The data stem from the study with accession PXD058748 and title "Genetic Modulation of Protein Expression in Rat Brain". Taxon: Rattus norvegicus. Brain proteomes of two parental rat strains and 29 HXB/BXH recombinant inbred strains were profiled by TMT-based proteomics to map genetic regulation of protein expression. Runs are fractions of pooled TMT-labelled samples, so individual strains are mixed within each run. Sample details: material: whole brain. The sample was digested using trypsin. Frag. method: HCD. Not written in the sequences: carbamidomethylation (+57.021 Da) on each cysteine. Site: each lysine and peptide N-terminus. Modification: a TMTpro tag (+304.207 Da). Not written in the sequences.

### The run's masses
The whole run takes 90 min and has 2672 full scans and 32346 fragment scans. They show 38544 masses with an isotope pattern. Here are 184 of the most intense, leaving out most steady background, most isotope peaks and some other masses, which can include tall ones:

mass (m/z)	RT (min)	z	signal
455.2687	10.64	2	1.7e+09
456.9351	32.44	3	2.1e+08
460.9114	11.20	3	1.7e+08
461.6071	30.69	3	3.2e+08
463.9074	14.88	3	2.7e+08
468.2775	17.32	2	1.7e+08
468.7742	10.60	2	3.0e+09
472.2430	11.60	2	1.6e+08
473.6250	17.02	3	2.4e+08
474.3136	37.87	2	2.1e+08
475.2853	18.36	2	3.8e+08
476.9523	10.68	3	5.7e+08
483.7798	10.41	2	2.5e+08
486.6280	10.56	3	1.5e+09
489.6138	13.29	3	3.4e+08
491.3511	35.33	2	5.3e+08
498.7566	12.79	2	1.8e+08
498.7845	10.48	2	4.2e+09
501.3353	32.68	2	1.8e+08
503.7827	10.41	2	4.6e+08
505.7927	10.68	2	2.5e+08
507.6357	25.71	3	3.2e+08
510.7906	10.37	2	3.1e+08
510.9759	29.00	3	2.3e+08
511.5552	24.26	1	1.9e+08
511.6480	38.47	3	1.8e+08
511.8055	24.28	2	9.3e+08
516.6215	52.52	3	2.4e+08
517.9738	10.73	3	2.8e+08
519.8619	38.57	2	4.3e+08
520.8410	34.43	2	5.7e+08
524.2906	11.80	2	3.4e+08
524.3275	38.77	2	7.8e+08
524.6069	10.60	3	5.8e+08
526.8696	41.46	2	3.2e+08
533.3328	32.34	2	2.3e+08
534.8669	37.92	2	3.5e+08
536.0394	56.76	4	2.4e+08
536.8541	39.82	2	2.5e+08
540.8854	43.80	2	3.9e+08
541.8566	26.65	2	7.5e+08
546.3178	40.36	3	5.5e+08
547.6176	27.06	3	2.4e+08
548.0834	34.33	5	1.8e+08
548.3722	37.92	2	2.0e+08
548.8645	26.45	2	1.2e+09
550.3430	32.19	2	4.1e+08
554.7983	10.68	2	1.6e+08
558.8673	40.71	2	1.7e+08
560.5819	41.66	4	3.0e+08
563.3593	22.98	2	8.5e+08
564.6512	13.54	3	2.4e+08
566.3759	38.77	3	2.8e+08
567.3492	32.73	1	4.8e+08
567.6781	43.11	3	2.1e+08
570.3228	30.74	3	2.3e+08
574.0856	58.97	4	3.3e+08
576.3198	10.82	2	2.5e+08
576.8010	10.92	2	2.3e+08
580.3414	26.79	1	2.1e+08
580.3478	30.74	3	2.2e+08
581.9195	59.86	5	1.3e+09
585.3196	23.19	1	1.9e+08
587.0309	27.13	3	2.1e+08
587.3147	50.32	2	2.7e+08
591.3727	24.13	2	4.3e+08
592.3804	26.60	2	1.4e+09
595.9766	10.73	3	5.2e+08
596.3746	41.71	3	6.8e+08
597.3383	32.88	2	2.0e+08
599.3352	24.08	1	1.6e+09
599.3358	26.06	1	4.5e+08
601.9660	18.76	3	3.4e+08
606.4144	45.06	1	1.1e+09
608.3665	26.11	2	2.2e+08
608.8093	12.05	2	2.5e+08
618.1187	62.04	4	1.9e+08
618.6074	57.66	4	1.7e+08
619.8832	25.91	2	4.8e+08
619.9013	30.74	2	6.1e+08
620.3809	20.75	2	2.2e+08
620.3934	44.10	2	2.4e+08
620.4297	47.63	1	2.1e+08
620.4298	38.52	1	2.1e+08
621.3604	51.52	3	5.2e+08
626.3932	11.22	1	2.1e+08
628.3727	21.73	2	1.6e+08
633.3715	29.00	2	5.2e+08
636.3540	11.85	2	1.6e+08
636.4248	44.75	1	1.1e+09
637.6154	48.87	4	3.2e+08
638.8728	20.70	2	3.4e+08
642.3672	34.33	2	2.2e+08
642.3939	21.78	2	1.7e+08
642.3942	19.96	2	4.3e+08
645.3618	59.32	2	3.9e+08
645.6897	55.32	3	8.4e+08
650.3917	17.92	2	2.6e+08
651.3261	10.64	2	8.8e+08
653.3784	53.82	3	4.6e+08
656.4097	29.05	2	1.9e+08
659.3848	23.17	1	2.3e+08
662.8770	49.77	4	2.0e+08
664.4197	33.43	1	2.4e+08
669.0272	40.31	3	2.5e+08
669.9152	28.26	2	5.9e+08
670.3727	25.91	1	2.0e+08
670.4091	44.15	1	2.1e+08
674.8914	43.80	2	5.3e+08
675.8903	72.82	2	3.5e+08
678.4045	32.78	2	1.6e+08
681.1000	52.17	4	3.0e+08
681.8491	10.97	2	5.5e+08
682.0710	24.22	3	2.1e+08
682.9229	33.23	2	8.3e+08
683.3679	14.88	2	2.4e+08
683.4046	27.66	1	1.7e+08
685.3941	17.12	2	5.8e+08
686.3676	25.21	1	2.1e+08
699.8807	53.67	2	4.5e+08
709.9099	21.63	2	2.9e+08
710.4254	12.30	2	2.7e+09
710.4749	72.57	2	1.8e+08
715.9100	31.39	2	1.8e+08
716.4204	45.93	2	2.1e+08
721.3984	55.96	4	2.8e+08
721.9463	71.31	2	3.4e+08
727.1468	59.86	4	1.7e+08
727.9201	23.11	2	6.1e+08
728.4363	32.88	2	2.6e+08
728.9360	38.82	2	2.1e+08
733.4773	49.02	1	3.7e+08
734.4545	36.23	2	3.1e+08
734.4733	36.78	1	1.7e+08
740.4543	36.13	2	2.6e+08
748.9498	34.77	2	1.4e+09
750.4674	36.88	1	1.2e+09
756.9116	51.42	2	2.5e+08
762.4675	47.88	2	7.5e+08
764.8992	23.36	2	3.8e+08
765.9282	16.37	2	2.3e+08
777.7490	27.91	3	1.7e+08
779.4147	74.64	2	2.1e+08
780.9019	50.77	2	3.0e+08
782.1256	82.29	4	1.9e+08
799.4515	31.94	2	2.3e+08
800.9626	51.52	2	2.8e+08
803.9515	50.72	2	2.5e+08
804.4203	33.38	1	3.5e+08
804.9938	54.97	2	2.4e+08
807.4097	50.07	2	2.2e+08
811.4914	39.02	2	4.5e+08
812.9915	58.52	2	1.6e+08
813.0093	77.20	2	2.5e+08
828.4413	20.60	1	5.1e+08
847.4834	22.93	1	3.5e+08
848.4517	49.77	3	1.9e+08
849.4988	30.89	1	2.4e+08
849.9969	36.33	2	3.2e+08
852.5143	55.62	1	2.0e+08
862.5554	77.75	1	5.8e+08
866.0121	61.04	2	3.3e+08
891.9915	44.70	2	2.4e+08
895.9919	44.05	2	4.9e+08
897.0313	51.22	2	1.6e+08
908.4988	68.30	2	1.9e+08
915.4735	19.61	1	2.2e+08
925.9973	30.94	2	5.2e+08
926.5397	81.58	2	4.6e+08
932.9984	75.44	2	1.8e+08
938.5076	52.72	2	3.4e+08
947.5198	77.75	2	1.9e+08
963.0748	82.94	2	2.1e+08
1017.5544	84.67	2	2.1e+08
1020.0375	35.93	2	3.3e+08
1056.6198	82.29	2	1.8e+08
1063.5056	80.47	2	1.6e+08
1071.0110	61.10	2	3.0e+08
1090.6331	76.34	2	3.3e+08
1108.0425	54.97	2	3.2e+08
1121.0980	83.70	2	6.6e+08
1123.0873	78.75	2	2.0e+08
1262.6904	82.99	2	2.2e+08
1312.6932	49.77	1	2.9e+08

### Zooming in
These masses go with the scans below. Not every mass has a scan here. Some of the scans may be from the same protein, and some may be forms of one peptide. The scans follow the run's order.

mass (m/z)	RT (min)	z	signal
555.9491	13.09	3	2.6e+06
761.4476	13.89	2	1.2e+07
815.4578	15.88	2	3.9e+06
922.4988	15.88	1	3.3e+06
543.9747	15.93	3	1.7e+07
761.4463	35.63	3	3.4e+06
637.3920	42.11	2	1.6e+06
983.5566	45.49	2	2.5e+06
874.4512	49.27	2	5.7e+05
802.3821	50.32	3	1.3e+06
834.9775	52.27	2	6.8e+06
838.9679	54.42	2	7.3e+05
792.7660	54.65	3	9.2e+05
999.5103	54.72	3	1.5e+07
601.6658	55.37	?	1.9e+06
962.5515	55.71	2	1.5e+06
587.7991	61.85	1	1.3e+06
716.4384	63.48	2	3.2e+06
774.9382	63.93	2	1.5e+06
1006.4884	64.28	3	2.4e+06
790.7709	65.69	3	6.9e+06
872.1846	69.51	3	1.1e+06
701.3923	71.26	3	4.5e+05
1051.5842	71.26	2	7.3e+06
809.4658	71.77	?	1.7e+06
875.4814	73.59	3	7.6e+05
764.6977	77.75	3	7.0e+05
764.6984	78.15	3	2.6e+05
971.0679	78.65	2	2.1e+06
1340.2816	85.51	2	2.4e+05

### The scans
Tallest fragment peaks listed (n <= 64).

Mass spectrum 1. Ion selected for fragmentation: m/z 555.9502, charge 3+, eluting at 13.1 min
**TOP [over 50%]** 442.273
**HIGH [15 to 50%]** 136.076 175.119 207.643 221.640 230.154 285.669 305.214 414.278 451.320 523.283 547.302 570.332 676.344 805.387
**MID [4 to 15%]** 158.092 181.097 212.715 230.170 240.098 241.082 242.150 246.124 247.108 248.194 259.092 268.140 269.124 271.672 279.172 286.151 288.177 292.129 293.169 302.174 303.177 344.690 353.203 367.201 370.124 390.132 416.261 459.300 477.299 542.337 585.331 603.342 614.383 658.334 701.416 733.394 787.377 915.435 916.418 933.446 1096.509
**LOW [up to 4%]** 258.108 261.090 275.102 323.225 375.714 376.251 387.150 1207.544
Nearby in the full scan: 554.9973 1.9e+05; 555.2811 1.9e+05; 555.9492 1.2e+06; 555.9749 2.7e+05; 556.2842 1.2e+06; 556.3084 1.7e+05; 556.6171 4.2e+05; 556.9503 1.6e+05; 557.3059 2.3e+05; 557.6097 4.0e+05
Proposed peptides:
1. HQYQEEMIQR - 0.99
From: ubiquitinyl hydrolase 1 (Otud7b, A0A0G2K5N0)
Ions assigned: 442.273 -> b1; 414.278 -> a1; 136.076 -> Y immonium; 285.669 -> b2^2+; 175.119 -> y1; 676.344 -> y5; 547.302 -> y4; 805.387 -> y6; 570.332 -> b2; 305.214 -> cleaved tag; 221.640 -> b1^2+; 286.151 -> y2-NH3; 916.418 -> y7-NH3; 303.177 -> y2; 416.261 -> y3; 933.446 -> y7; 367.201 -> b3^2+; 241.082 -> EE-H2O internal; 292.129 -> QY internal; 158.092 -> y1-NH3; 1096.509 -> y8; 658.334 -> y5-H2O; 733.394 -> b3; 787.377 -> y6-H2O; 259.092 -> EE internal; 915.435 -> y7-H2O; 242.150 -> IQ internal; 390.132 -> EEM internal; 542.337 -> a2; 240.098 -> QE-H2O internal; 258.108 -> QE internal; 261.090 -> EM internal; 1207.544 -> y9-NH3; 387.150 -> QEE internal

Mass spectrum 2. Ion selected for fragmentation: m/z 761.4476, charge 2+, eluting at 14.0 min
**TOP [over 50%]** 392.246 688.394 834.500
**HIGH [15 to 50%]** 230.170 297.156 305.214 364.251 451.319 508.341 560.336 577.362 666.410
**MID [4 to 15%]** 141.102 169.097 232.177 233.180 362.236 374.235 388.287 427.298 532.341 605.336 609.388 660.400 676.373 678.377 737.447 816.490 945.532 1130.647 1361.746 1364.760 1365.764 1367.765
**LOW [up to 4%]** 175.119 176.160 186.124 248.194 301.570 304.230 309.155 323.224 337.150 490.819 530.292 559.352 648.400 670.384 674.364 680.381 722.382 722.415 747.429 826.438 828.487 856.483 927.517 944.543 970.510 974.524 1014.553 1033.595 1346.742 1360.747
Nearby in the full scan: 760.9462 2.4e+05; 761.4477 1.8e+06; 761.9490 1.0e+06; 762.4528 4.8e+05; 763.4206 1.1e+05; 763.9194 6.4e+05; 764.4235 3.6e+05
Proposed peptides:
1. SPAQPAGTGK - 0.99
From: Protein piccolo (Pclo, Q9JKS6)
Ions assigned: 392.246 -> b1; 834.500 -> y6; 688.394 -> b4; 508.341 -> y2; 560.336 -> b3; 666.410 -> y4; 364.251 -> a1; 305.214 -> cleaved tag; 451.319 -> y1; 297.156 -> PAQ internal; 660.400 -> a4; 1130.647 -> y9; 532.341 -> a3; 609.388 -> y3; 816.490 -> y6-H2O; 737.447 -> y5; 945.532 -> y7-NH3; 169.097 -> PA internal; 141.102 -> PA-CO internal; 856.483 -> b6; 648.400 -> y4-H2O; 670.384 -> b4-H2O; 1014.553 -> b8; 1033.595 -> y8; 828.487 -> a6; 944.543 -> y7-H2O

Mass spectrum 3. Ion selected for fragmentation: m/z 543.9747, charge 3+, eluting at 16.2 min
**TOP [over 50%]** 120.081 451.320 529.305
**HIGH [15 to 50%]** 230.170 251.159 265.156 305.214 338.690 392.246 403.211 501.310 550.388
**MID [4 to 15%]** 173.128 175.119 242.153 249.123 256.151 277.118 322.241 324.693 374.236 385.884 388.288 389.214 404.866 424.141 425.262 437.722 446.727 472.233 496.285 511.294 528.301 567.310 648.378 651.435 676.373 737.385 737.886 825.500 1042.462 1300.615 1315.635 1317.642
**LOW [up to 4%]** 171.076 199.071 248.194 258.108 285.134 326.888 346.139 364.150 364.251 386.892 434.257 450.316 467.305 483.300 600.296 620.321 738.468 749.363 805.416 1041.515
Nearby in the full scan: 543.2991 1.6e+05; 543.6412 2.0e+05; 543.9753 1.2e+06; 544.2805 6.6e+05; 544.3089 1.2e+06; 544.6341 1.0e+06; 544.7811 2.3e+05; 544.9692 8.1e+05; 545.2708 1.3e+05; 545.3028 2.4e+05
Proposed peptides:
1. SHFESSTVK - 0.99
From: Erythrocyte membrane protein band 4.1-like 3 (Epb41l3, A0A8I6AAL7)
Ions assigned: 120.081 -> F immonium; 529.305 -> b2; 451.320 -> y1; 265.156 -> b2^2+; 392.246 -> b1; 403.211 -> b4^2+; 550.388 -> y2; 501.310 -> a2; 338.690 -> b3^2+; 305.214 -> cleaved tag; 511.294 -> b2-H2O; 651.435 -> y3; 277.118 -> FE internal; 437.722 -> b5-H2O^2+; 446.727 -> b5^2+; 249.123 -> FE-CO internal; 256.151 -> b2-H2O^2+; 825.500 -> y5; 676.373 -> b3; 648.378 -> a3; 738.468 -> y4; 364.150 -> FES internal; 364.251 -> a1; 285.134 -> HF internal; 346.139 -> FES-H2O internal; 805.416 -> b4

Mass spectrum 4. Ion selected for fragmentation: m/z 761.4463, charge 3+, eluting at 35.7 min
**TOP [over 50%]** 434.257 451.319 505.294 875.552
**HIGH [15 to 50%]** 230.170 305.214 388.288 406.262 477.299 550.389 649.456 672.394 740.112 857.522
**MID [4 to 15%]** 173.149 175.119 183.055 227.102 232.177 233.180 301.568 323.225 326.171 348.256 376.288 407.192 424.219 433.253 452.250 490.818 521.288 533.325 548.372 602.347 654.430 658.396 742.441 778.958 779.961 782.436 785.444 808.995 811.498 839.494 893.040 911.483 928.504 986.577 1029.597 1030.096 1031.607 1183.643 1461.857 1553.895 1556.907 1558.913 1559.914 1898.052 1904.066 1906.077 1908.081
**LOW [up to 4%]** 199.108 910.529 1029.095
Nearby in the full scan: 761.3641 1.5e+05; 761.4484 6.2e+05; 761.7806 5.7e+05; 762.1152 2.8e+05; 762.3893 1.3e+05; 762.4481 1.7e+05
Proposed peptides:
1. EAPPM[Oxidation]EKPEVVK - 0.99
From: Small ribosomal subunit protein uS19 (Rps15, P62845)
Ions assigned: 434.257 -> b1; 505.294 -> b2; 451.319 -> y1; 875.552 -> y5; 305.214 -> cleaved tag; 550.389 -> y2; 406.262 -> a1; 740.112 -> parent-CH4SO^3+; 477.299 -> a2; 649.456 -> y3; 654.430 -> y6^2+; 602.347 -> b3; 911.483 -> b6-CH4SO; 227.102 -> PE internal; 326.171 -> PEV internal; 782.436 -> b5-CH4SO; 199.108 -> PE-CO internal

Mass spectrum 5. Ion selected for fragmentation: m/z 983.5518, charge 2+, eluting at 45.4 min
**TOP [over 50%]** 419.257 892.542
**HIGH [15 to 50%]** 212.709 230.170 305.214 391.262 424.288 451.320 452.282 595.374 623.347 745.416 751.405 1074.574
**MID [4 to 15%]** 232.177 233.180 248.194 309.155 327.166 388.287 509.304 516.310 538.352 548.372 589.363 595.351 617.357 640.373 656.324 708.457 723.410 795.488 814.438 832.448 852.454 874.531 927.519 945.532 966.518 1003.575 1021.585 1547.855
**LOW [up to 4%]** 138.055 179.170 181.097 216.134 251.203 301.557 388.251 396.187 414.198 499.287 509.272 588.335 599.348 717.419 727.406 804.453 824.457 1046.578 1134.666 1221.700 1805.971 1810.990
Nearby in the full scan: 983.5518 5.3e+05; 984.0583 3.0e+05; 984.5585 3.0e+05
Proposed peptides:
1. NPTQSLEPSIGSK - 0.90
From: Family with sequence similarity 171, member B (Fam171b, D3ZTG3)
Ions assigned: 419.257 -> b1; 892.542 -> y6; 595.374 -> y3; 305.214 -> cleaved tag; 451.320 -> y1; 1074.574 -> b7; 391.262 -> a1; 745.416 -> b4; 708.457 -> y4; 538.352 -> y2; 945.532 -> b6; 832.448 -> b5; 814.438 -> b5-H2O; 617.357 -> b3; 1003.575 -> y7-H2O; 327.166 -> PTQ internal; 309.155 -> PTQ-H2O internal; 795.488 -> y5; 874.531 -> y6-H2O; 516.310 -> b2; 927.519 -> b6-H2O; 1021.585 -> y7; 656.324 -> PTQSLE internal; 1547.855 -> y12; 589.363 -> a3; 1221.700 -> y9; 414.198 -> PTQS internal; 1046.578 -> a7; 599.348 -> b3-H2O; 727.406 -> b4-H2O; 1134.666 -> y8; 717.419 -> a4; 804.453 -> a5; 499.287 -> b2-NH3

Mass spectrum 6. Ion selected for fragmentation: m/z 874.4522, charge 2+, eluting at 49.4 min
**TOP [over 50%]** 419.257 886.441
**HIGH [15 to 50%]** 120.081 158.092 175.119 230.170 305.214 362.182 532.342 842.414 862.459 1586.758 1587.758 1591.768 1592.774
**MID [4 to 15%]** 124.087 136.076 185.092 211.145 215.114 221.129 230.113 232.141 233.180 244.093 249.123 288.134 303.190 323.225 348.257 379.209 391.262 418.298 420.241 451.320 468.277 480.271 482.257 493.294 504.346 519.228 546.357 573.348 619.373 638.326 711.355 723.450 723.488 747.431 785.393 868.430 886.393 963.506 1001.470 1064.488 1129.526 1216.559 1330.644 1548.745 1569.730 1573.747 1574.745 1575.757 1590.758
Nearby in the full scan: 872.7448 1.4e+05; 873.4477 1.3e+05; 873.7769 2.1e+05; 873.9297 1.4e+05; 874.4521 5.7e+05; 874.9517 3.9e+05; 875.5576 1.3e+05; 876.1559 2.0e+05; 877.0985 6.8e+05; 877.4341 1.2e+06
Proposed peptides:
1. NISQDTFGTTFGR - 0.99
From: Ribosome production factor 2 homolog (Rpf2, A0A8I5ZMX0)
Ions assigned: 886.441 -> y8; 419.257 -> b1; 305.214 -> cleaved tag; 175.119 -> y1; 532.342 -> b2; 862.459 -> b5; 120.081 -> F immonium; 158.092 -> y1-NH3; 362.182 -> y3-NH3; 504.346 -> a2; 638.326 -> y6; 1216.559 -> y11; 619.373 -> b3; 221.129 -> TF-CO internal; 963.506 -> b6; 391.262 -> a1; 1129.526 -> y10; 868.430 -> y8-H2O; 215.114 -> y2-NH3; 785.393 -> y7; 249.123 -> TF internal; 747.431 -> b4; 379.209 -> y3; 1001.470 -> y9; 244.093 -> QD internal; 232.141 -> y2

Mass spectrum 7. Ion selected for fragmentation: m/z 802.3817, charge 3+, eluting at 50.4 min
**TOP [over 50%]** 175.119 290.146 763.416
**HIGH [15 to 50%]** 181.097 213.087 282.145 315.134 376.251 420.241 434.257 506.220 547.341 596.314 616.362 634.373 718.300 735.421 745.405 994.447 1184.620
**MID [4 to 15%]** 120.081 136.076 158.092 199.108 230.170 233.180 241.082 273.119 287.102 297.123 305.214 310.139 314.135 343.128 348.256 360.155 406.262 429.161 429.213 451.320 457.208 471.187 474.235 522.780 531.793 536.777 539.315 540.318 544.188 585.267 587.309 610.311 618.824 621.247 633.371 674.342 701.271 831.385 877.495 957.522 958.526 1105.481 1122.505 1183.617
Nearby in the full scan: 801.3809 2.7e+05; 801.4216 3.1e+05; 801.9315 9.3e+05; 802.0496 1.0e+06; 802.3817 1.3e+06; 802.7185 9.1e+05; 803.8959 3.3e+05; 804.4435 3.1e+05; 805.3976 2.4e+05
Proposed peptides:
1. ELSEPM[Oxidation]EFQYLPDTDDR - 0.90
From: Transcription factor p65 (Rela, Q7TQN4)
Ions assigned: 290.146 -> y2; 763.416 -> b4; 175.119 -> y1; 506.220 -> y4; 718.300 -> y6; 434.257 -> b1; 634.373 -> b3; 547.341 -> b2; 213.087 -> PD internal; 994.447 -> y8; 745.405 -> b4-H2O; 735.421 -> a4; 616.362 -> b3-H2O; 1105.481 -> y9-NH3; 305.214 -> cleaved tag; 831.385 -> y7; 158.092 -> y1-NH3; 120.081 -> F immonium; 136.076 -> Y immonium; 429.161 -> PDTD internal; 273.119 -> y2-NH3; 1122.505 -> y9; 406.262 -> a1; 621.247 -> y5; 544.188 -> PDTDD internal; 701.271 -> y6-NH3; 314.135 -> SEP internal

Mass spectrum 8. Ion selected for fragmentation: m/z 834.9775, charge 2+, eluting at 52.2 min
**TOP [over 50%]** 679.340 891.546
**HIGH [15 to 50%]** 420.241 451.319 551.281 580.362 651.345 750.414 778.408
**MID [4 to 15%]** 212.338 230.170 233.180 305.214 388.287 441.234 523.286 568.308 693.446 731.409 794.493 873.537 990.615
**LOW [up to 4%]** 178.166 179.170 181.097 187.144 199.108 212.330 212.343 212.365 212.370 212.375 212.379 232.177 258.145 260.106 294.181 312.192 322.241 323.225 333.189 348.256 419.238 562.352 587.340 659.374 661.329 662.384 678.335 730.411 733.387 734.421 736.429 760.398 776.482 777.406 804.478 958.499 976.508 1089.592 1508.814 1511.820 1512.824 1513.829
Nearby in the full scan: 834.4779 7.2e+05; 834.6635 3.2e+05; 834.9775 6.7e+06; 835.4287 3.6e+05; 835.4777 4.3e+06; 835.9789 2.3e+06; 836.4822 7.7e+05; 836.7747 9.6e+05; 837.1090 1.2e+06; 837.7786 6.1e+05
Proposed peptides:
1. DMQVPTIEK - 0.99
From: Protein piccolo (Pclo, Q9JKS6)
Ions assigned: 679.340 -> b3; 891.546 -> y5; 420.241 -> b1; 778.408 -> b4; 451.319 -> y1; 551.281 -> b2; 651.345 -> a3; 580.362 -> y2; 750.414 -> a4; 305.214 -> cleaved tag; 693.446 -> y3; 523.286 -> a2; 990.615 -> y6; 873.537 -> y5-H2O; 794.493 -> y4; 441.234 -> PTIE internal; 976.508 -> b6; 562.352 -> y2-H2O; 181.097 -> PT-H2O internal; 199.108 -> PT internal; 294.181 -> PTI-H2O internal; 260.106 -> MQ internal; 958.499 -> b6-H2O; 1089.592 -> b7; 661.329 -> b3-H2O; 760.398 -> b4-H2O; 312.192 -> PTI internal; 776.482 -> y4-H2O

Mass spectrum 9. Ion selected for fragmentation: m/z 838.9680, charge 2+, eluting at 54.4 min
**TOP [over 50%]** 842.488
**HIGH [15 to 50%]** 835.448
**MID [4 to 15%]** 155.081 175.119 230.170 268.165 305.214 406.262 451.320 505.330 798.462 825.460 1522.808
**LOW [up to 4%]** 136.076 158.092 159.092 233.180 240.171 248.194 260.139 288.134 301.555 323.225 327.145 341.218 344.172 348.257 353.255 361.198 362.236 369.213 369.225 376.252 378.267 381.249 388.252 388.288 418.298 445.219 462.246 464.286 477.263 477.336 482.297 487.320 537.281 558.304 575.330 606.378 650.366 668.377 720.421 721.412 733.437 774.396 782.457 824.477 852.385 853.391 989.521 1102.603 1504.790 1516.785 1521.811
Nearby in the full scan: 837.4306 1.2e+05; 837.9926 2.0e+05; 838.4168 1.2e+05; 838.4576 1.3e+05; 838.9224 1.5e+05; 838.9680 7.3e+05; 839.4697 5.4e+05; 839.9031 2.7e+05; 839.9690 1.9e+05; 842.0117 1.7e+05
Proposed peptides:
1. TVTNDPGIITWR - 0.99
From: Advillin (Avil, Q9WU06)
Ions assigned: 842.488 -> y7; 835.448 -> b5; 406.262 -> b1; 175.119 -> y1; 268.165 -> PGI internal; 305.214 -> cleaved tag; 505.330 -> b2; 825.460 -> y7-NH3; 155.081 -> PG internal; 720.421 -> b4; 989.521 -> b7; 288.134 -> TW internal; 381.249 -> PGII internal; 824.477 -> y7-H2O; 158.092 -> y1-NH3; 344.172 -> y2-NH3; 159.092 -> W immonium; 482.297 -> PGIIT internal; 462.246 -> y3; 575.330 -> y4; 361.198 -> y2; 606.378 -> b3; 378.267 -> a1; 445.219 -> y3-NH3; 260.139 -> TW-CO internal; 487.320 -> b2-H2O; 668.377 -> PGIITW internal; 477.336 -> a2; 1102.603 -> b8; 558.304 -> y4-NH3

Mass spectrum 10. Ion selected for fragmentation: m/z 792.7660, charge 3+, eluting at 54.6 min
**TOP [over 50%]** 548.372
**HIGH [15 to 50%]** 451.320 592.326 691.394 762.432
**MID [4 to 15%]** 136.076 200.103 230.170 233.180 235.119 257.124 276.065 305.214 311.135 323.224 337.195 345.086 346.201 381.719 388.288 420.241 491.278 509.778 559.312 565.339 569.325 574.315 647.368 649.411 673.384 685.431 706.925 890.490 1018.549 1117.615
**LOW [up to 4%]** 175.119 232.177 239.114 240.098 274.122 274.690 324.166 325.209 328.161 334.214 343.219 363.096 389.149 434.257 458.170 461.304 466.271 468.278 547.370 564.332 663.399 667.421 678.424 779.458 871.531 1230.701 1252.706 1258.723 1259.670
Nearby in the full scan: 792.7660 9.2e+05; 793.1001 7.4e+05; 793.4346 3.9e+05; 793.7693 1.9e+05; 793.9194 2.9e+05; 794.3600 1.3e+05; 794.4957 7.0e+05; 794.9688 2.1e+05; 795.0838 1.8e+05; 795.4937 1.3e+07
Proposed peptides:
1. DATVAQQVLCDSVHPK - 0.99
From: ELMO domain containing 1 (Elmod1, A0A8I6GJG9)
Ions assigned: 548.372 -> y2; 691.394 -> b4; 451.320 -> y1; 762.432 -> b5; 592.326 -> b3; 420.241 -> b1; 890.490 -> b6; 1018.549 -> b7; 305.214 -> cleaved tag; 200.103 -> AQ internal; 574.315 -> b3-H2O; 1117.615 -> b8; 685.431 -> y3; 491.278 -> b2; 673.384 -> b4-H2O; 235.119 -> HP internal; 345.086 -> CDS-H2O internal; 257.124 -> QQ internal; 276.065 -> CD internal; 328.161 -> AQQ internal; 663.399 -> a4; 667.421 -> y3-H2O; 274.690 -> y2^2+; 1230.701 -> b9; 389.149 -> LCD internal; 274.122 -> LC internal; 343.219 -> y3^2+; 564.332 -> a3; 1259.670 -> y8; 363.096 -> CDS internal; 871.531 -> y5; 324.166 -> SVH internal

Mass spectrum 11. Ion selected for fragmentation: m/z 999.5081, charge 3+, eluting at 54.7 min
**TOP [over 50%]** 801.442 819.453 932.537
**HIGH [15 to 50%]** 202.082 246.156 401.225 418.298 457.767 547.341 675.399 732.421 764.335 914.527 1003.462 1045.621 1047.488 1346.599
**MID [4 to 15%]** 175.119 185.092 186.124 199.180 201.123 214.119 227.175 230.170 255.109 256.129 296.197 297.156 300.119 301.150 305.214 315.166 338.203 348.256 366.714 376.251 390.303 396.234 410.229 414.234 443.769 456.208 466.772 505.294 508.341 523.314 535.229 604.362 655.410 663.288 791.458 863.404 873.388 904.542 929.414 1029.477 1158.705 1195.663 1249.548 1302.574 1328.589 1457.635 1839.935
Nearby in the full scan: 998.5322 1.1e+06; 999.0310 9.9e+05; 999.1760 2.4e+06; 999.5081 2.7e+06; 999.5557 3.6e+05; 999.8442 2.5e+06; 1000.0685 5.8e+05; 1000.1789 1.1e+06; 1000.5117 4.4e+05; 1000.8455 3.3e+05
Proposed peptides:
1. IEQGSLILSNVQPSDTM[Oxidation]VTQCEAR - 0.99
From: Neural cell adhesion molecule L1 (L1cam, Q05695)
Ions assigned: 932.537 -> b6; 801.442 -> b5-H2O; 819.453 -> b5; 1346.599 -> y12-CH4SO; 418.298 -> b1; 1045.621 -> b7; 547.341 -> b2; 914.527 -> b6-H2O; 1047.488 -> y9-CH4SO; 675.399 -> b3; 246.156 -> y2; 202.082 -> SN internal; 732.421 -> b4; 764.335 -> y6; 663.288 -> y5; 863.404 -> y7; 904.542 -> a6; 175.119 -> y1; 390.303 -> a1; 301.150 -> SNV internal; 305.214 -> cleaved tag; 186.124 -> NV-CO internal; 1158.705 -> b8; 199.180 -> LI-CO internal; 535.229 -> y4; 227.175 -> LI internal; 414.234 -> LSNV internal; 791.458 -> a5; 201.123 -> SL internal; 214.119 -> NV internal; 315.166 -> LSN internal; 185.092 -> PS internal; 1249.548 -> y11-CH4SO; 300.119 -> PSD internal; 297.156 -> LSN-H2O internal

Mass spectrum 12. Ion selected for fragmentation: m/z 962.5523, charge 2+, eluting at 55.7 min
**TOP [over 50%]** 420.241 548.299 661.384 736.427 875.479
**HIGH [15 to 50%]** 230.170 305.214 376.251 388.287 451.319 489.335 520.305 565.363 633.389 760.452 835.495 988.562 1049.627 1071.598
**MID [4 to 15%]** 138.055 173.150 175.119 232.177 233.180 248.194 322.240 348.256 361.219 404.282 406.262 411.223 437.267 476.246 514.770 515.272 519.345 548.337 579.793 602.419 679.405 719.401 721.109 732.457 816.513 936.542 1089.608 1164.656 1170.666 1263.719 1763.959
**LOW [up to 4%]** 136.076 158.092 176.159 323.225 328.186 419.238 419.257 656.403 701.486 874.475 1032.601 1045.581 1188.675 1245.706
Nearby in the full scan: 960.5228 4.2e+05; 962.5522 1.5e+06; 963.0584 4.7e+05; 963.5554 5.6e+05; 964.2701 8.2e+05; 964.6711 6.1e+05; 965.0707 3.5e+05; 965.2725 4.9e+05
Proposed peptides:
1. DQIVDLTVGNNK - 0.99
From: Keratin, type I cytoskeletal 9 (KRT9, P35527, Homo sapiens) (or a close relative), a common contaminant
Ions assigned: 420.241 -> b1; 875.479 -> b5; 548.299 -> b2; 661.384 -> b3; 736.427 -> y4; 305.214 -> cleaved tag; 451.319 -> y1; 760.452 -> b4; 633.389 -> a3; 565.363 -> y2; 1071.598 -> b7-H2O; 988.562 -> b6; 1049.627 -> y7; 835.495 -> y5; 520.305 -> a2; 936.542 -> y6; 679.405 -> y3; 1164.656 -> y8; 1089.608 -> b7; 1170.666 -> b8-H2O; 732.457 -> a4; 719.401 -> y4-NH3; 1263.719 -> y9; 548.337 -> y2-NH3; 328.186 -> IVD internal; 1032.601 -> y7-NH3; 1188.675 -> b8; 1245.706 -> b9

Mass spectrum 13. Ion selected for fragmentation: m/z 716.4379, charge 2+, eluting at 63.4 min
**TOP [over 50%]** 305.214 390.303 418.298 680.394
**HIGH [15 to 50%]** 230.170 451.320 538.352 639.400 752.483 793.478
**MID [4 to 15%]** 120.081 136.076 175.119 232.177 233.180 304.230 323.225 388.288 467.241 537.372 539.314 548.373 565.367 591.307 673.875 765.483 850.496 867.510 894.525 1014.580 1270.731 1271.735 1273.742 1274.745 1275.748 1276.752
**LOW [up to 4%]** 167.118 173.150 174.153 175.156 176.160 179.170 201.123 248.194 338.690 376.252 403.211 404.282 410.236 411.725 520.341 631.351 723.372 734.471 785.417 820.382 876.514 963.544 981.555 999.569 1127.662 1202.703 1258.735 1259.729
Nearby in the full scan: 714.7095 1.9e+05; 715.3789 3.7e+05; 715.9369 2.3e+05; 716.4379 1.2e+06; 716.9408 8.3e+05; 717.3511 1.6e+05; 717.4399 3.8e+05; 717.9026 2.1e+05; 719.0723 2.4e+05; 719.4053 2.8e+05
Proposed peptides:
1. IFDITSK - 0.99
From: Vacuolar protein sorting-associated protein 41 homolog (Vps41, A0A8I5ZWM9)
Ions assigned: 680.394 -> b3; 418.298 -> b1; 390.303 -> a1; 305.214 -> cleaved tag; 451.320 -> y1; 639.400 -> y3; 538.352 -> y2; 752.483 -> y4; 793.478 -> b4; 565.367 -> b2; 1014.580 -> y6; 894.525 -> b5; 867.510 -> y5; 120.081 -> F immonium; 765.483 -> a4; 537.372 -> a2; 981.555 -> b6; 963.544 -> b6-H2O; 876.514 -> b5-H2O; 734.471 -> y4-H2O; 520.341 -> y2-H2O

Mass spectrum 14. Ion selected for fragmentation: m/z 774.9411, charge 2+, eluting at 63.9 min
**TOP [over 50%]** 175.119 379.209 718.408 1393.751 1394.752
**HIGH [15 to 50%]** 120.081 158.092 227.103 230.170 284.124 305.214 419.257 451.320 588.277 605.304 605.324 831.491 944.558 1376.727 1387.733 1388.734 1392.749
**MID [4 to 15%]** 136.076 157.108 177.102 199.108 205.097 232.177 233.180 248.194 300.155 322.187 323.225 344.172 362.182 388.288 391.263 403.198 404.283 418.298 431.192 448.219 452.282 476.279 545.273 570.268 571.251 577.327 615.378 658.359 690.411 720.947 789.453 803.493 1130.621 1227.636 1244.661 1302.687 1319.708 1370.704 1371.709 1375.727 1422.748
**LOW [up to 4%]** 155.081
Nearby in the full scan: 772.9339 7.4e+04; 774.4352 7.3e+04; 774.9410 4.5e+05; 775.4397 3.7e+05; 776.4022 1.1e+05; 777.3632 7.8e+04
Proposed peptides:
1. NGELLLPEGFR - 0.99
From: Potassium channel tetramerization domain containing 4 (Kctd4, D3ZXL9)
Ions assigned: 379.209 -> y3; 175.119 -> y1; 718.408 -> b4; 831.491 -> b5; 605.304 -> y5; 588.277 -> y5-NH3; 120.081 -> F immonium; 305.214 -> cleaved tag; 605.324 -> b3; 419.257 -> b1; 158.092 -> y1-NH3; 284.124 -> PEG internal; 227.103 -> PE internal; 1130.621 -> y10; 362.182 -> y3-NH3; 803.493 -> a5; 431.192 -> PEGF internal; 177.102 -> GF-CO internal; 199.108 -> PE-CO internal; 577.327 -> a3; 690.411 -> a4; 476.279 -> b2; 391.263 -> a1; 300.155 -> GEL internal; 322.187 -> y2; 205.097 -> GF internal; 157.108 -> y1-H2O

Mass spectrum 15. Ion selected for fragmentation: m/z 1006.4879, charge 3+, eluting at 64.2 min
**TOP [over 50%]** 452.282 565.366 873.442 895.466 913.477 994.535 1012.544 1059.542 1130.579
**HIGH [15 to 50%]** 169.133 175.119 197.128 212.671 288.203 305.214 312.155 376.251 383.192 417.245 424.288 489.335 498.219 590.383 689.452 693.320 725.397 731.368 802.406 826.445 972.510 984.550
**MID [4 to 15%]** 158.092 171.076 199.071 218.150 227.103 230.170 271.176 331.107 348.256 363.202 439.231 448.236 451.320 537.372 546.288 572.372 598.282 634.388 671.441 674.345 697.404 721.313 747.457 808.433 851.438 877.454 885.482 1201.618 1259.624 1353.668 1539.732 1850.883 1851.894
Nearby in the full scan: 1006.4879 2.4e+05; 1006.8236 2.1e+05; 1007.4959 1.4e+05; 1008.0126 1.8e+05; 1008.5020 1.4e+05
Proposed peptides:
1. FICTSVPVDADM[Oxidation]CAASVAAGGAEELR - 0.90
From: Neuronal pentraxin-1 (Nptx1, P47971)
Ions assigned: 452.282 -> b1; 565.366 -> b2; 1130.579 -> y12; 895.466 -> b5-H2O; 873.442 -> y9; 1059.542 -> y11; 913.477 -> b5; 994.535 -> b6-H2O; 1012.544 -> b6; 288.203 -> y2; 312.155 -> PVD internal; 802.406 -> y8; 725.397 -> b3; 175.119 -> y1; 169.133 -> VP-CO internal; 826.445 -> b4; 731.368 -> y7; 498.219 -> PVDAD internal; 972.510 -> y10; 424.288 -> a1; 417.245 -> y3; 197.128 -> VP internal; 305.214 -> cleaved tag; 383.192 -> PVDA internal; 984.550 -> a6; 537.372 -> a2; 158.092 -> y1-NH3; 885.482 -> a5; 1201.618 -> y13; 271.176 -> y2-NH3; 674.345 -> y6; 697.404 -> a3; 808.433 -> b4-H2O; 546.288 -> y4

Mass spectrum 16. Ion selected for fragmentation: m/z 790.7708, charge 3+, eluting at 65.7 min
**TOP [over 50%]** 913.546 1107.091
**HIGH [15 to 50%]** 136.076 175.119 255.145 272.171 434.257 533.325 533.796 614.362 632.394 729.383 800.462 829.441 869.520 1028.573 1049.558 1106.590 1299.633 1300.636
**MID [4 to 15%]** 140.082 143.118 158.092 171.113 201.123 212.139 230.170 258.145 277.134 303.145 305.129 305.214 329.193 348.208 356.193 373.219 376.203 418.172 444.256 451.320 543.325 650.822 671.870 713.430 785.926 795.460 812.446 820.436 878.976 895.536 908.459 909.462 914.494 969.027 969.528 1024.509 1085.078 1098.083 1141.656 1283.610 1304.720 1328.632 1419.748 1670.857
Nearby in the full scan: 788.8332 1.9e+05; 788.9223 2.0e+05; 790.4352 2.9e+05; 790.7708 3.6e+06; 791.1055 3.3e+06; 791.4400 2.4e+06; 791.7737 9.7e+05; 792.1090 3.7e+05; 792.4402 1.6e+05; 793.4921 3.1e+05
Proposed peptides:
1. EVVYRDYIDISVAVATPR - 0.99
From: Dihydrolipoyllysine-residue succinyltransferase component of 2-oxoglutarate dehydrogenase complex, mitochondrial (Dlst, Q01205)
Ions assigned: 913.546 -> y9; 255.145 -> y2-NH3; 729.383 -> b9^2+; 632.394 -> b3; 272.171 -> y2; 136.076 -> Y immonium; 800.462 -> y8; 533.325 -> b2; 614.362 -> y6; 175.119 -> y1; 434.257 -> b1; 533.796 -> b6^2+; 1028.573 -> y10; 1049.558 -> b6-NH3; 829.441 -> b11^2+; 1304.720 -> y12; 914.494 -> b13^2+; 713.430 -> y7; 820.436 -> b11-H2O^2+; 969.528 -> y17^2+ isotope; 444.256 -> y4; 1419.748 -> y13; 543.325 -> y5; 158.092 -> y1-NH3; 895.536 -> y9-H2O; 171.113 -> VA internal; 356.193 -> y3-NH3; 373.219 -> y3; 878.976 -> b12^2+; 785.926 -> b10^2+; 1141.656 -> y11; 795.460 -> b4; 258.145 -> SVA internal; 969.027 -> y17^2+; 671.870 -> b8^2+; 201.123 -> IS internal; 143.118 -> VA-CO internal; 305.214 -> cleaved tag

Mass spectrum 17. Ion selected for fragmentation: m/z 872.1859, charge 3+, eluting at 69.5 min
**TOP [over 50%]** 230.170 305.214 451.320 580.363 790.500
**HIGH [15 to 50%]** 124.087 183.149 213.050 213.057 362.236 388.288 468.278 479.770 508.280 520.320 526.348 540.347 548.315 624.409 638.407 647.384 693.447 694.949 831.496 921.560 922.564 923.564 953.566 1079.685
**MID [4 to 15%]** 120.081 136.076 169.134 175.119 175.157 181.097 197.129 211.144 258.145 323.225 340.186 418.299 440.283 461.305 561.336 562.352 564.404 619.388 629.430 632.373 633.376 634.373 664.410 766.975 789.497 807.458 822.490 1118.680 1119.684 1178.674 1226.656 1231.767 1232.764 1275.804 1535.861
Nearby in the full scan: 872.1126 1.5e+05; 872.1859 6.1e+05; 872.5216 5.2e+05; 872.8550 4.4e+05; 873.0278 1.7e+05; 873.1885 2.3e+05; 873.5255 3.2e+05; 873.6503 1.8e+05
Proposed peptides:
1. GWVKPVIGSEYPLEK - 0.99
From: Quinone oxidoreductase (Cryz, Q6AYT0)
Ions assigned: 790.500 -> y4; 451.320 -> y1; 305.214 -> cleaved tag; 580.363 -> y2; 540.347 -> b4^2+; 548.315 -> b2; 647.384 -> b3; 362.236 -> b1; 638.407 -> b6^2+; 1079.685 -> b4; 468.278 -> y5-H2O^2+; 183.149 -> PL-CO internal; 953.566 -> y5; 520.320 -> a2; 694.949 -> b7^2+; 831.496 -> b10^2+; 693.447 -> y3; 562.352 -> y2-H2O; 619.388 -> a3; 1535.861 -> y11; 1226.656 -> y8; 136.076 -> Y immonium; 169.134 -> PV-CO internal; 258.145 -> IGS internal; 197.129 -> PV internal; 822.490 -> b10-H2O^2+; 211.144 -> PL internal; 340.186 -> PLE internal; 766.975 -> b9^2+; 629.430 -> VKP internal; 1275.804 -> b6

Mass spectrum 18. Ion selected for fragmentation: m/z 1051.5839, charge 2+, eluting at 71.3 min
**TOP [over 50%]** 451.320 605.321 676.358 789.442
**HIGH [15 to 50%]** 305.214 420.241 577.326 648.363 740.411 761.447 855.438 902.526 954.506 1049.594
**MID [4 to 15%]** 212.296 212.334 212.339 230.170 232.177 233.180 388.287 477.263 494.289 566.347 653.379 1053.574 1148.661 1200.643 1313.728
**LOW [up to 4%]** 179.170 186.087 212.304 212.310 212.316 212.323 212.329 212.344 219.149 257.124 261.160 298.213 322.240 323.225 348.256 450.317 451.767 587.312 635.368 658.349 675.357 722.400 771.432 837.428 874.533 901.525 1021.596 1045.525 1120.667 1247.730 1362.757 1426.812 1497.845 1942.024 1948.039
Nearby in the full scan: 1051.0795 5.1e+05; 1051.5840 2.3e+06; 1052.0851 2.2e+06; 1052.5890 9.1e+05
Proposed peptides:
1. DGQAIIFVVDSSDK - 0.99
From: ADP-ribosylation factor-like protein 6 (Arl6, A0ABK0LT77)
Ions assigned: 676.358 -> b4; 789.442 -> b5; 605.321 -> b3; 451.320 -> y1; 420.241 -> b1; 902.526 -> b6; 740.411 -> y4; 1049.594 -> b7; 761.447 -> a5; 577.326 -> a3; 855.438 -> y5; 648.363 -> y9-H2O^2+; 954.506 -> y6; 305.214 -> cleaved tag; 477.263 -> b2; 1200.643 -> y8; 653.379 -> y3; 566.347 -> y2; 1148.661 -> b8; 1053.574 -> y7; 1313.728 -> y9; 1362.757 -> b10; 874.533 -> a6; 1021.596 -> a7; 261.160 -> IF internal; 1247.730 -> b9; 771.432 -> b5-H2O; 722.400 -> y4-H2O; 1426.812 -> y10; 658.349 -> b4-H2O; 257.124 -> GQA internal; 1497.845 -> y11; 1120.667 -> a8; 635.368 -> y3-H2O; 587.312 -> b3-H2O; 837.428 -> y5-H2O; 186.087 -> GQ internal; 298.213 -> AII internal

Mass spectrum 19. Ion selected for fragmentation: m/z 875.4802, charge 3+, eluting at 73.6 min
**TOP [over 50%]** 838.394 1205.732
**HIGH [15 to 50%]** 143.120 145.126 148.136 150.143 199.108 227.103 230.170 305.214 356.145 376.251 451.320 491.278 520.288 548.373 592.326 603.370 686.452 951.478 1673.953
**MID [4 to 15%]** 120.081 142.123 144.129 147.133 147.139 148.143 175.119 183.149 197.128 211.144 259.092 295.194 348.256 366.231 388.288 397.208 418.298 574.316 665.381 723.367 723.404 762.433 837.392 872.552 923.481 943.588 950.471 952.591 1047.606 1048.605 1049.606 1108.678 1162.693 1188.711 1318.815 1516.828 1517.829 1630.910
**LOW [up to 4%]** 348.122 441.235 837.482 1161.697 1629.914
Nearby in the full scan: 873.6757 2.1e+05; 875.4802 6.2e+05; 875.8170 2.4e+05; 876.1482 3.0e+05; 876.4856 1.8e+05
Proposed peptides:
1. ADTMDLPEELPGVKPFTR - 0.99
From: Methylmalonyl-CoA mutase, mitochondrial (Mmut, D3ZKG1)
Ions assigned: 838.394 -> b5; 1205.732 -> y8; 951.478 -> b6; 227.103 -> PE internal; 356.145 -> PEE internal; 491.278 -> b2; 520.288 -> y4; 1673.953 -> y12; 592.326 -> b3; 305.214 -> cleaved tag; 603.370 -> y8^2+; 199.108 -> PE-CO internal; 686.452 -> PGVK internal; 376.251 -> b1; 1318.815 -> y9; 175.119 -> y1; 348.256 -> a1; 1108.678 -> y7; 1188.711 -> y8-NH3; 723.367 -> b4; 211.144 -> LP internal; 923.481 -> a6; 120.081 -> F immonium; 952.591 -> y5; 183.149 -> LP-CO internal; 259.092 -> EE internal; 574.316 -> b3-H2O; 397.208 -> ELPG internal; 837.482 -> y12^2+; 348.122 -> DTM internal

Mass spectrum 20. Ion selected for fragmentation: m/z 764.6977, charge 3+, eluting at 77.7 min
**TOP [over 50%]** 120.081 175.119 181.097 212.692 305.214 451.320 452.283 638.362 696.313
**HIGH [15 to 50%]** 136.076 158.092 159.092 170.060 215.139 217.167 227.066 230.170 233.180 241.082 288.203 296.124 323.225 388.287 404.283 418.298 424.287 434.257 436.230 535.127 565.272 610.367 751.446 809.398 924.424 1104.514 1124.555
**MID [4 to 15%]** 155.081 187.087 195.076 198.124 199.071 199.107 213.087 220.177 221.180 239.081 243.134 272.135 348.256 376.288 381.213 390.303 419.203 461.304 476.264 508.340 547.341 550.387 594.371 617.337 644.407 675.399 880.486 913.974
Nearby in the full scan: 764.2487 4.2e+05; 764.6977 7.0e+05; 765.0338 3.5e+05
Proposed peptides:
1. FWIEEDPM[Oxidation]DIMEFNR - 0.90
From: ELMO domain containing 1 (Elmod1, A0A8I6GJG9)
Ions assigned: 452.283 -> b1; 638.362 -> b2; 175.119 -> y1; 696.313 -> y5; 305.214 -> cleaved tag; 120.081 -> F immonium; 436.230 -> y3; 751.446 -> b3; 809.398 -> y6; 159.092 -> W immonium; 924.424 -> y7; 424.287 -> a1; 1104.514 -> y9-CH4SO; 610.367 -> a2; 158.092 -> y1-NH3; 565.272 -> y4; 1124.555 -> b6; 215.139 -> IE-CO internal; 880.486 -> b4; 243.134 -> IE internal; 213.087 -> DP internal; 419.203 -> y3-NH3; 272.135 -> y2-NH3

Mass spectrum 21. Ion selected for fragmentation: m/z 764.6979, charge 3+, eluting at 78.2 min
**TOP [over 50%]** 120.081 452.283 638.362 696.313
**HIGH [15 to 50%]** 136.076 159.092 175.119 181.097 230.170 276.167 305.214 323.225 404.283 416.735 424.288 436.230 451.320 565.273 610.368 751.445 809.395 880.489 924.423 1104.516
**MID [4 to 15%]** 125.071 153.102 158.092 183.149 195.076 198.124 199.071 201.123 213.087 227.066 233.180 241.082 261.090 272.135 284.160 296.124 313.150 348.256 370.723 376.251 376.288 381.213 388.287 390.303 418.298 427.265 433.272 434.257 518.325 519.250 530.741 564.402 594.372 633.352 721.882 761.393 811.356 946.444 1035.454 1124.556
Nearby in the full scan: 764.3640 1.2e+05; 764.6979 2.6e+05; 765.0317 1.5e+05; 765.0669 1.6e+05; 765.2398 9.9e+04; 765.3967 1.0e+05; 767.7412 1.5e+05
Same precursor as scan 20 and at about the same time. The peaks in common include that scan's b4, b6, y1, y3, y4, y5, y6 and y7.
Proposed peptides:
1. FWIEEDPM[Oxidation]DIMEFNR - 0.90
From: ELMO domain containing 1 (Elmod1, A0A8I6GJG9)
Ions assigned: 452.283 -> b1; 638.362 -> b2; 696.313 -> y5; 120.081 -> F immonium; 175.119 -> y1; 751.445 -> b3; 159.092 -> W immonium; 305.214 -> cleaved tag; 436.230 -> y3; 924.423 -> y7; 424.288 -> a1; 809.395 -> y6; 610.368 -> a2; 1104.516 -> y9-CH4SO; 565.273 -> y4; 880.489 -> b4; 1124.556 -> b6; 158.092 -> y1-NH3; 272.135 -> y2-NH3; 261.090 -> ME internal; 213.087 -> DP internal

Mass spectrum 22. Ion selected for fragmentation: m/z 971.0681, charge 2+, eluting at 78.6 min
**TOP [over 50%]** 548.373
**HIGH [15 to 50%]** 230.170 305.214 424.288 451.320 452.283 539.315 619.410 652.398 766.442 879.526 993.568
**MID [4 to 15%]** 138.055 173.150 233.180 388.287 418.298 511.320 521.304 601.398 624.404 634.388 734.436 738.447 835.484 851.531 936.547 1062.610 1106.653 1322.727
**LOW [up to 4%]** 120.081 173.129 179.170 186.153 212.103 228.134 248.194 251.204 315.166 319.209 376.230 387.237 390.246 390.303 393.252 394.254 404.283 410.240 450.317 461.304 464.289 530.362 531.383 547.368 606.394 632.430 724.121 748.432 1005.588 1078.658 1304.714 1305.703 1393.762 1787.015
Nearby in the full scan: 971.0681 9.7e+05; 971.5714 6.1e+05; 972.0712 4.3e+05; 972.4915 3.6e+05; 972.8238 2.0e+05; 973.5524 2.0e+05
Proposed peptides:
1. FSLNLGGITDAPK - 0.99
From: Protein piccolo (Pclo, Q9JKS6)
Ions assigned: 548.373 -> y2; 766.442 -> b4; 451.320 -> y1; 452.283 -> b1; 619.410 -> y3; 539.315 -> b2; 305.214 -> cleaved tag; 424.288 -> a1; 993.568 -> b7; 879.526 -> b5; 652.398 -> b3; 1322.727 -> b10; 624.404 -> a3; 936.547 -> b6; 835.484 -> y5; 1106.653 -> b8; 511.320 -> a2; 634.388 -> b3-H2O; 521.304 -> b2-H2O; 734.436 -> y4; 738.447 -> a4; 851.531 -> a5; 1062.610 -> y8; 601.398 -> y3-H2O; 120.081 -> F immonium; 1078.658 -> a8; 1305.703 -> b10-NH3; 228.134 -> LN internal; 1005.588 -> y7; 1393.762 -> b11; 748.432 -> b4-H2O; 530.362 -> y2-H2O; 1304.714 -> b10-H2O; 315.166 -> SLN internal

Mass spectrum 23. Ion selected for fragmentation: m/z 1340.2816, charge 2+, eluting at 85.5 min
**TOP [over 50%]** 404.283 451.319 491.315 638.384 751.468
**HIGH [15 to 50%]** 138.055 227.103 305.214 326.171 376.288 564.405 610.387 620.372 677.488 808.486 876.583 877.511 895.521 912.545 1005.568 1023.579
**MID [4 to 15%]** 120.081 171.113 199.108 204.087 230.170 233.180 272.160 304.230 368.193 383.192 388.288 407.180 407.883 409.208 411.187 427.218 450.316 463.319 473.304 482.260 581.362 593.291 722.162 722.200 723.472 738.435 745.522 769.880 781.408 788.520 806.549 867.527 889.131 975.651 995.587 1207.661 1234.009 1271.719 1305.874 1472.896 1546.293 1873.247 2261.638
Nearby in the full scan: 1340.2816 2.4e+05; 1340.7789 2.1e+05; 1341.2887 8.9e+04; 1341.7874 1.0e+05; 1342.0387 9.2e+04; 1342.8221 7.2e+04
Proposed peptides:
1. VSFLGSQPSPEVTAVAQLLK - 0.99
From: COMM domain-containing protein 5 (Commd5, Q9ERR2)
Ions assigned: 451.319 -> y1; 404.283 -> b1; 638.384 -> b3; 751.468 -> b4; 491.315 -> b2; 376.288 -> a1; 305.214 -> cleaved tag; 1023.579 -> b7; 1005.568 -> b7-H2O; 610.387 -> a3; 876.583 -> y5; 895.521 -> b6; 677.488 -> y3; 564.405 -> y2; 620.372 -> b3-H2O; 808.486 -> b5; 326.171 -> PEV internal; 227.103 -> PE internal; 877.511 -> b6-H2O; 723.472 -> a4; 199.108 -> PE-CO internal; 411.187 -> PSPE internal; 473.304 -> b2-H2O; 1207.661 -> b9; 120.081 -> F immonium; 1472.896 -> y11; 995.587 -> a7; 427.218 -> PEVT internal; 788.520 -> y4-NH3; 463.319 -> a2; 867.527 -> a6; 171.113 -> LG internal; 975.651 -> y6; 272.160 -> VTA internal

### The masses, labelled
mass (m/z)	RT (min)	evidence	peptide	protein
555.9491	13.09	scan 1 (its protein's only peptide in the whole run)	HQYQEEMIQR	Otud7b (rests on one peptide)
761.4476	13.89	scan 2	SPAQPAGTGK	Pclo
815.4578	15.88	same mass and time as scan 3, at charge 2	SHFESSTVK	Epb41l3
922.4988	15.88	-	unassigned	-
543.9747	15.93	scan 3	SHFESSTVK	Epb41l3
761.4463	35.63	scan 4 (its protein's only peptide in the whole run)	EAPPM[Oxidation]EKPEVVK	Rps15 (rests on one peptide)
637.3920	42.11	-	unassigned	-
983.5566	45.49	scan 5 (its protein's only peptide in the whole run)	NPTQSLEPSIGSK	Fam171b (rests on one peptide)
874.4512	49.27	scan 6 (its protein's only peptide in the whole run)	NISQDTFGTTFGR	Rpf2 (rests on one peptide)
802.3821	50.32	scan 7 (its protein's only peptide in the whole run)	ELSEPM[Oxidation]EFQYLPDTDDR	Rela (rests on one peptide)
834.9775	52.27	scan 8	DMQVPTIEK	Pclo
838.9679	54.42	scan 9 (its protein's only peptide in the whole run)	TVTNDPGIITWR	Avil (rests on one peptide)
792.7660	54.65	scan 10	DATVAQQVLCDSVHPK	Elmod1
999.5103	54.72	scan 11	IEQGSLILSNVQPSDTM[Oxidation]VTQCEAR	L1cam
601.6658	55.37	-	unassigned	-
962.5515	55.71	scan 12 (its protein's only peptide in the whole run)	DQIVDLTVGNNK	KRT9 of Homo sapiens (or a close relative), a contaminant (rests on one peptide)
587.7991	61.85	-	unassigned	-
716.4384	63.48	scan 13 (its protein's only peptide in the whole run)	IFDITSK	Vps41 (rests on one peptide)
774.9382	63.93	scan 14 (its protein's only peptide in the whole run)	NGELLLPEGFR	Kctd4 (rests on one peptide)
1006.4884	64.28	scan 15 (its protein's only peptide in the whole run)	FICTSVPVDADM[Oxidation]CAASVAAGGAEELR	Nptx1 (rests on one peptide)
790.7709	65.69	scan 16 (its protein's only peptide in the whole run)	EVVYRDYIDISVAVATPR	Dlst (rests on one peptide)
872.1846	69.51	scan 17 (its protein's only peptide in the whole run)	GWVKPVIGSEYPLEK	Cryz (rests on one peptide)
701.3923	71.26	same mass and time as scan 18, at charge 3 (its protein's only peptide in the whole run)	DGQAIIFVVDSSDK	Arl6 (rests on one peptide)
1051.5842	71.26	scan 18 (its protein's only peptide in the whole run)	DGQAIIFVVDSSDK	Arl6 (rests on one peptide)
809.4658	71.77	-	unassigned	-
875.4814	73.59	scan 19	ADTMDLPEELPGVKPFTR	Mmut
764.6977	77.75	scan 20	FWIEEDPM[Oxidation]DIMEFNR	Elmod1
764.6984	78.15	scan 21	FWIEEDPM[Oxidation]DIMEFNR	Elmod1
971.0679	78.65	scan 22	FSLNLGGITDAPK	Pclo
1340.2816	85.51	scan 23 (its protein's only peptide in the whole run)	VSFLGSQPSPEVTAVAQLLK	Commd5 (rests on one peptide)

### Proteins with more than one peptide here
- Scans 2, 8 and 22: 3 peptides of Protein piccolo (Pclo, Q9JKS6). These scans cover residues 291-300, 856-868 and 4811-4819 of its 5085 residues.
- Scans 10, 20 and 21: 2 peptides of ELMO domain containing 1 (Elmod1, A0A8I6GJG9). These scans cover residues 237-252 and 325-339 of its 372 residues.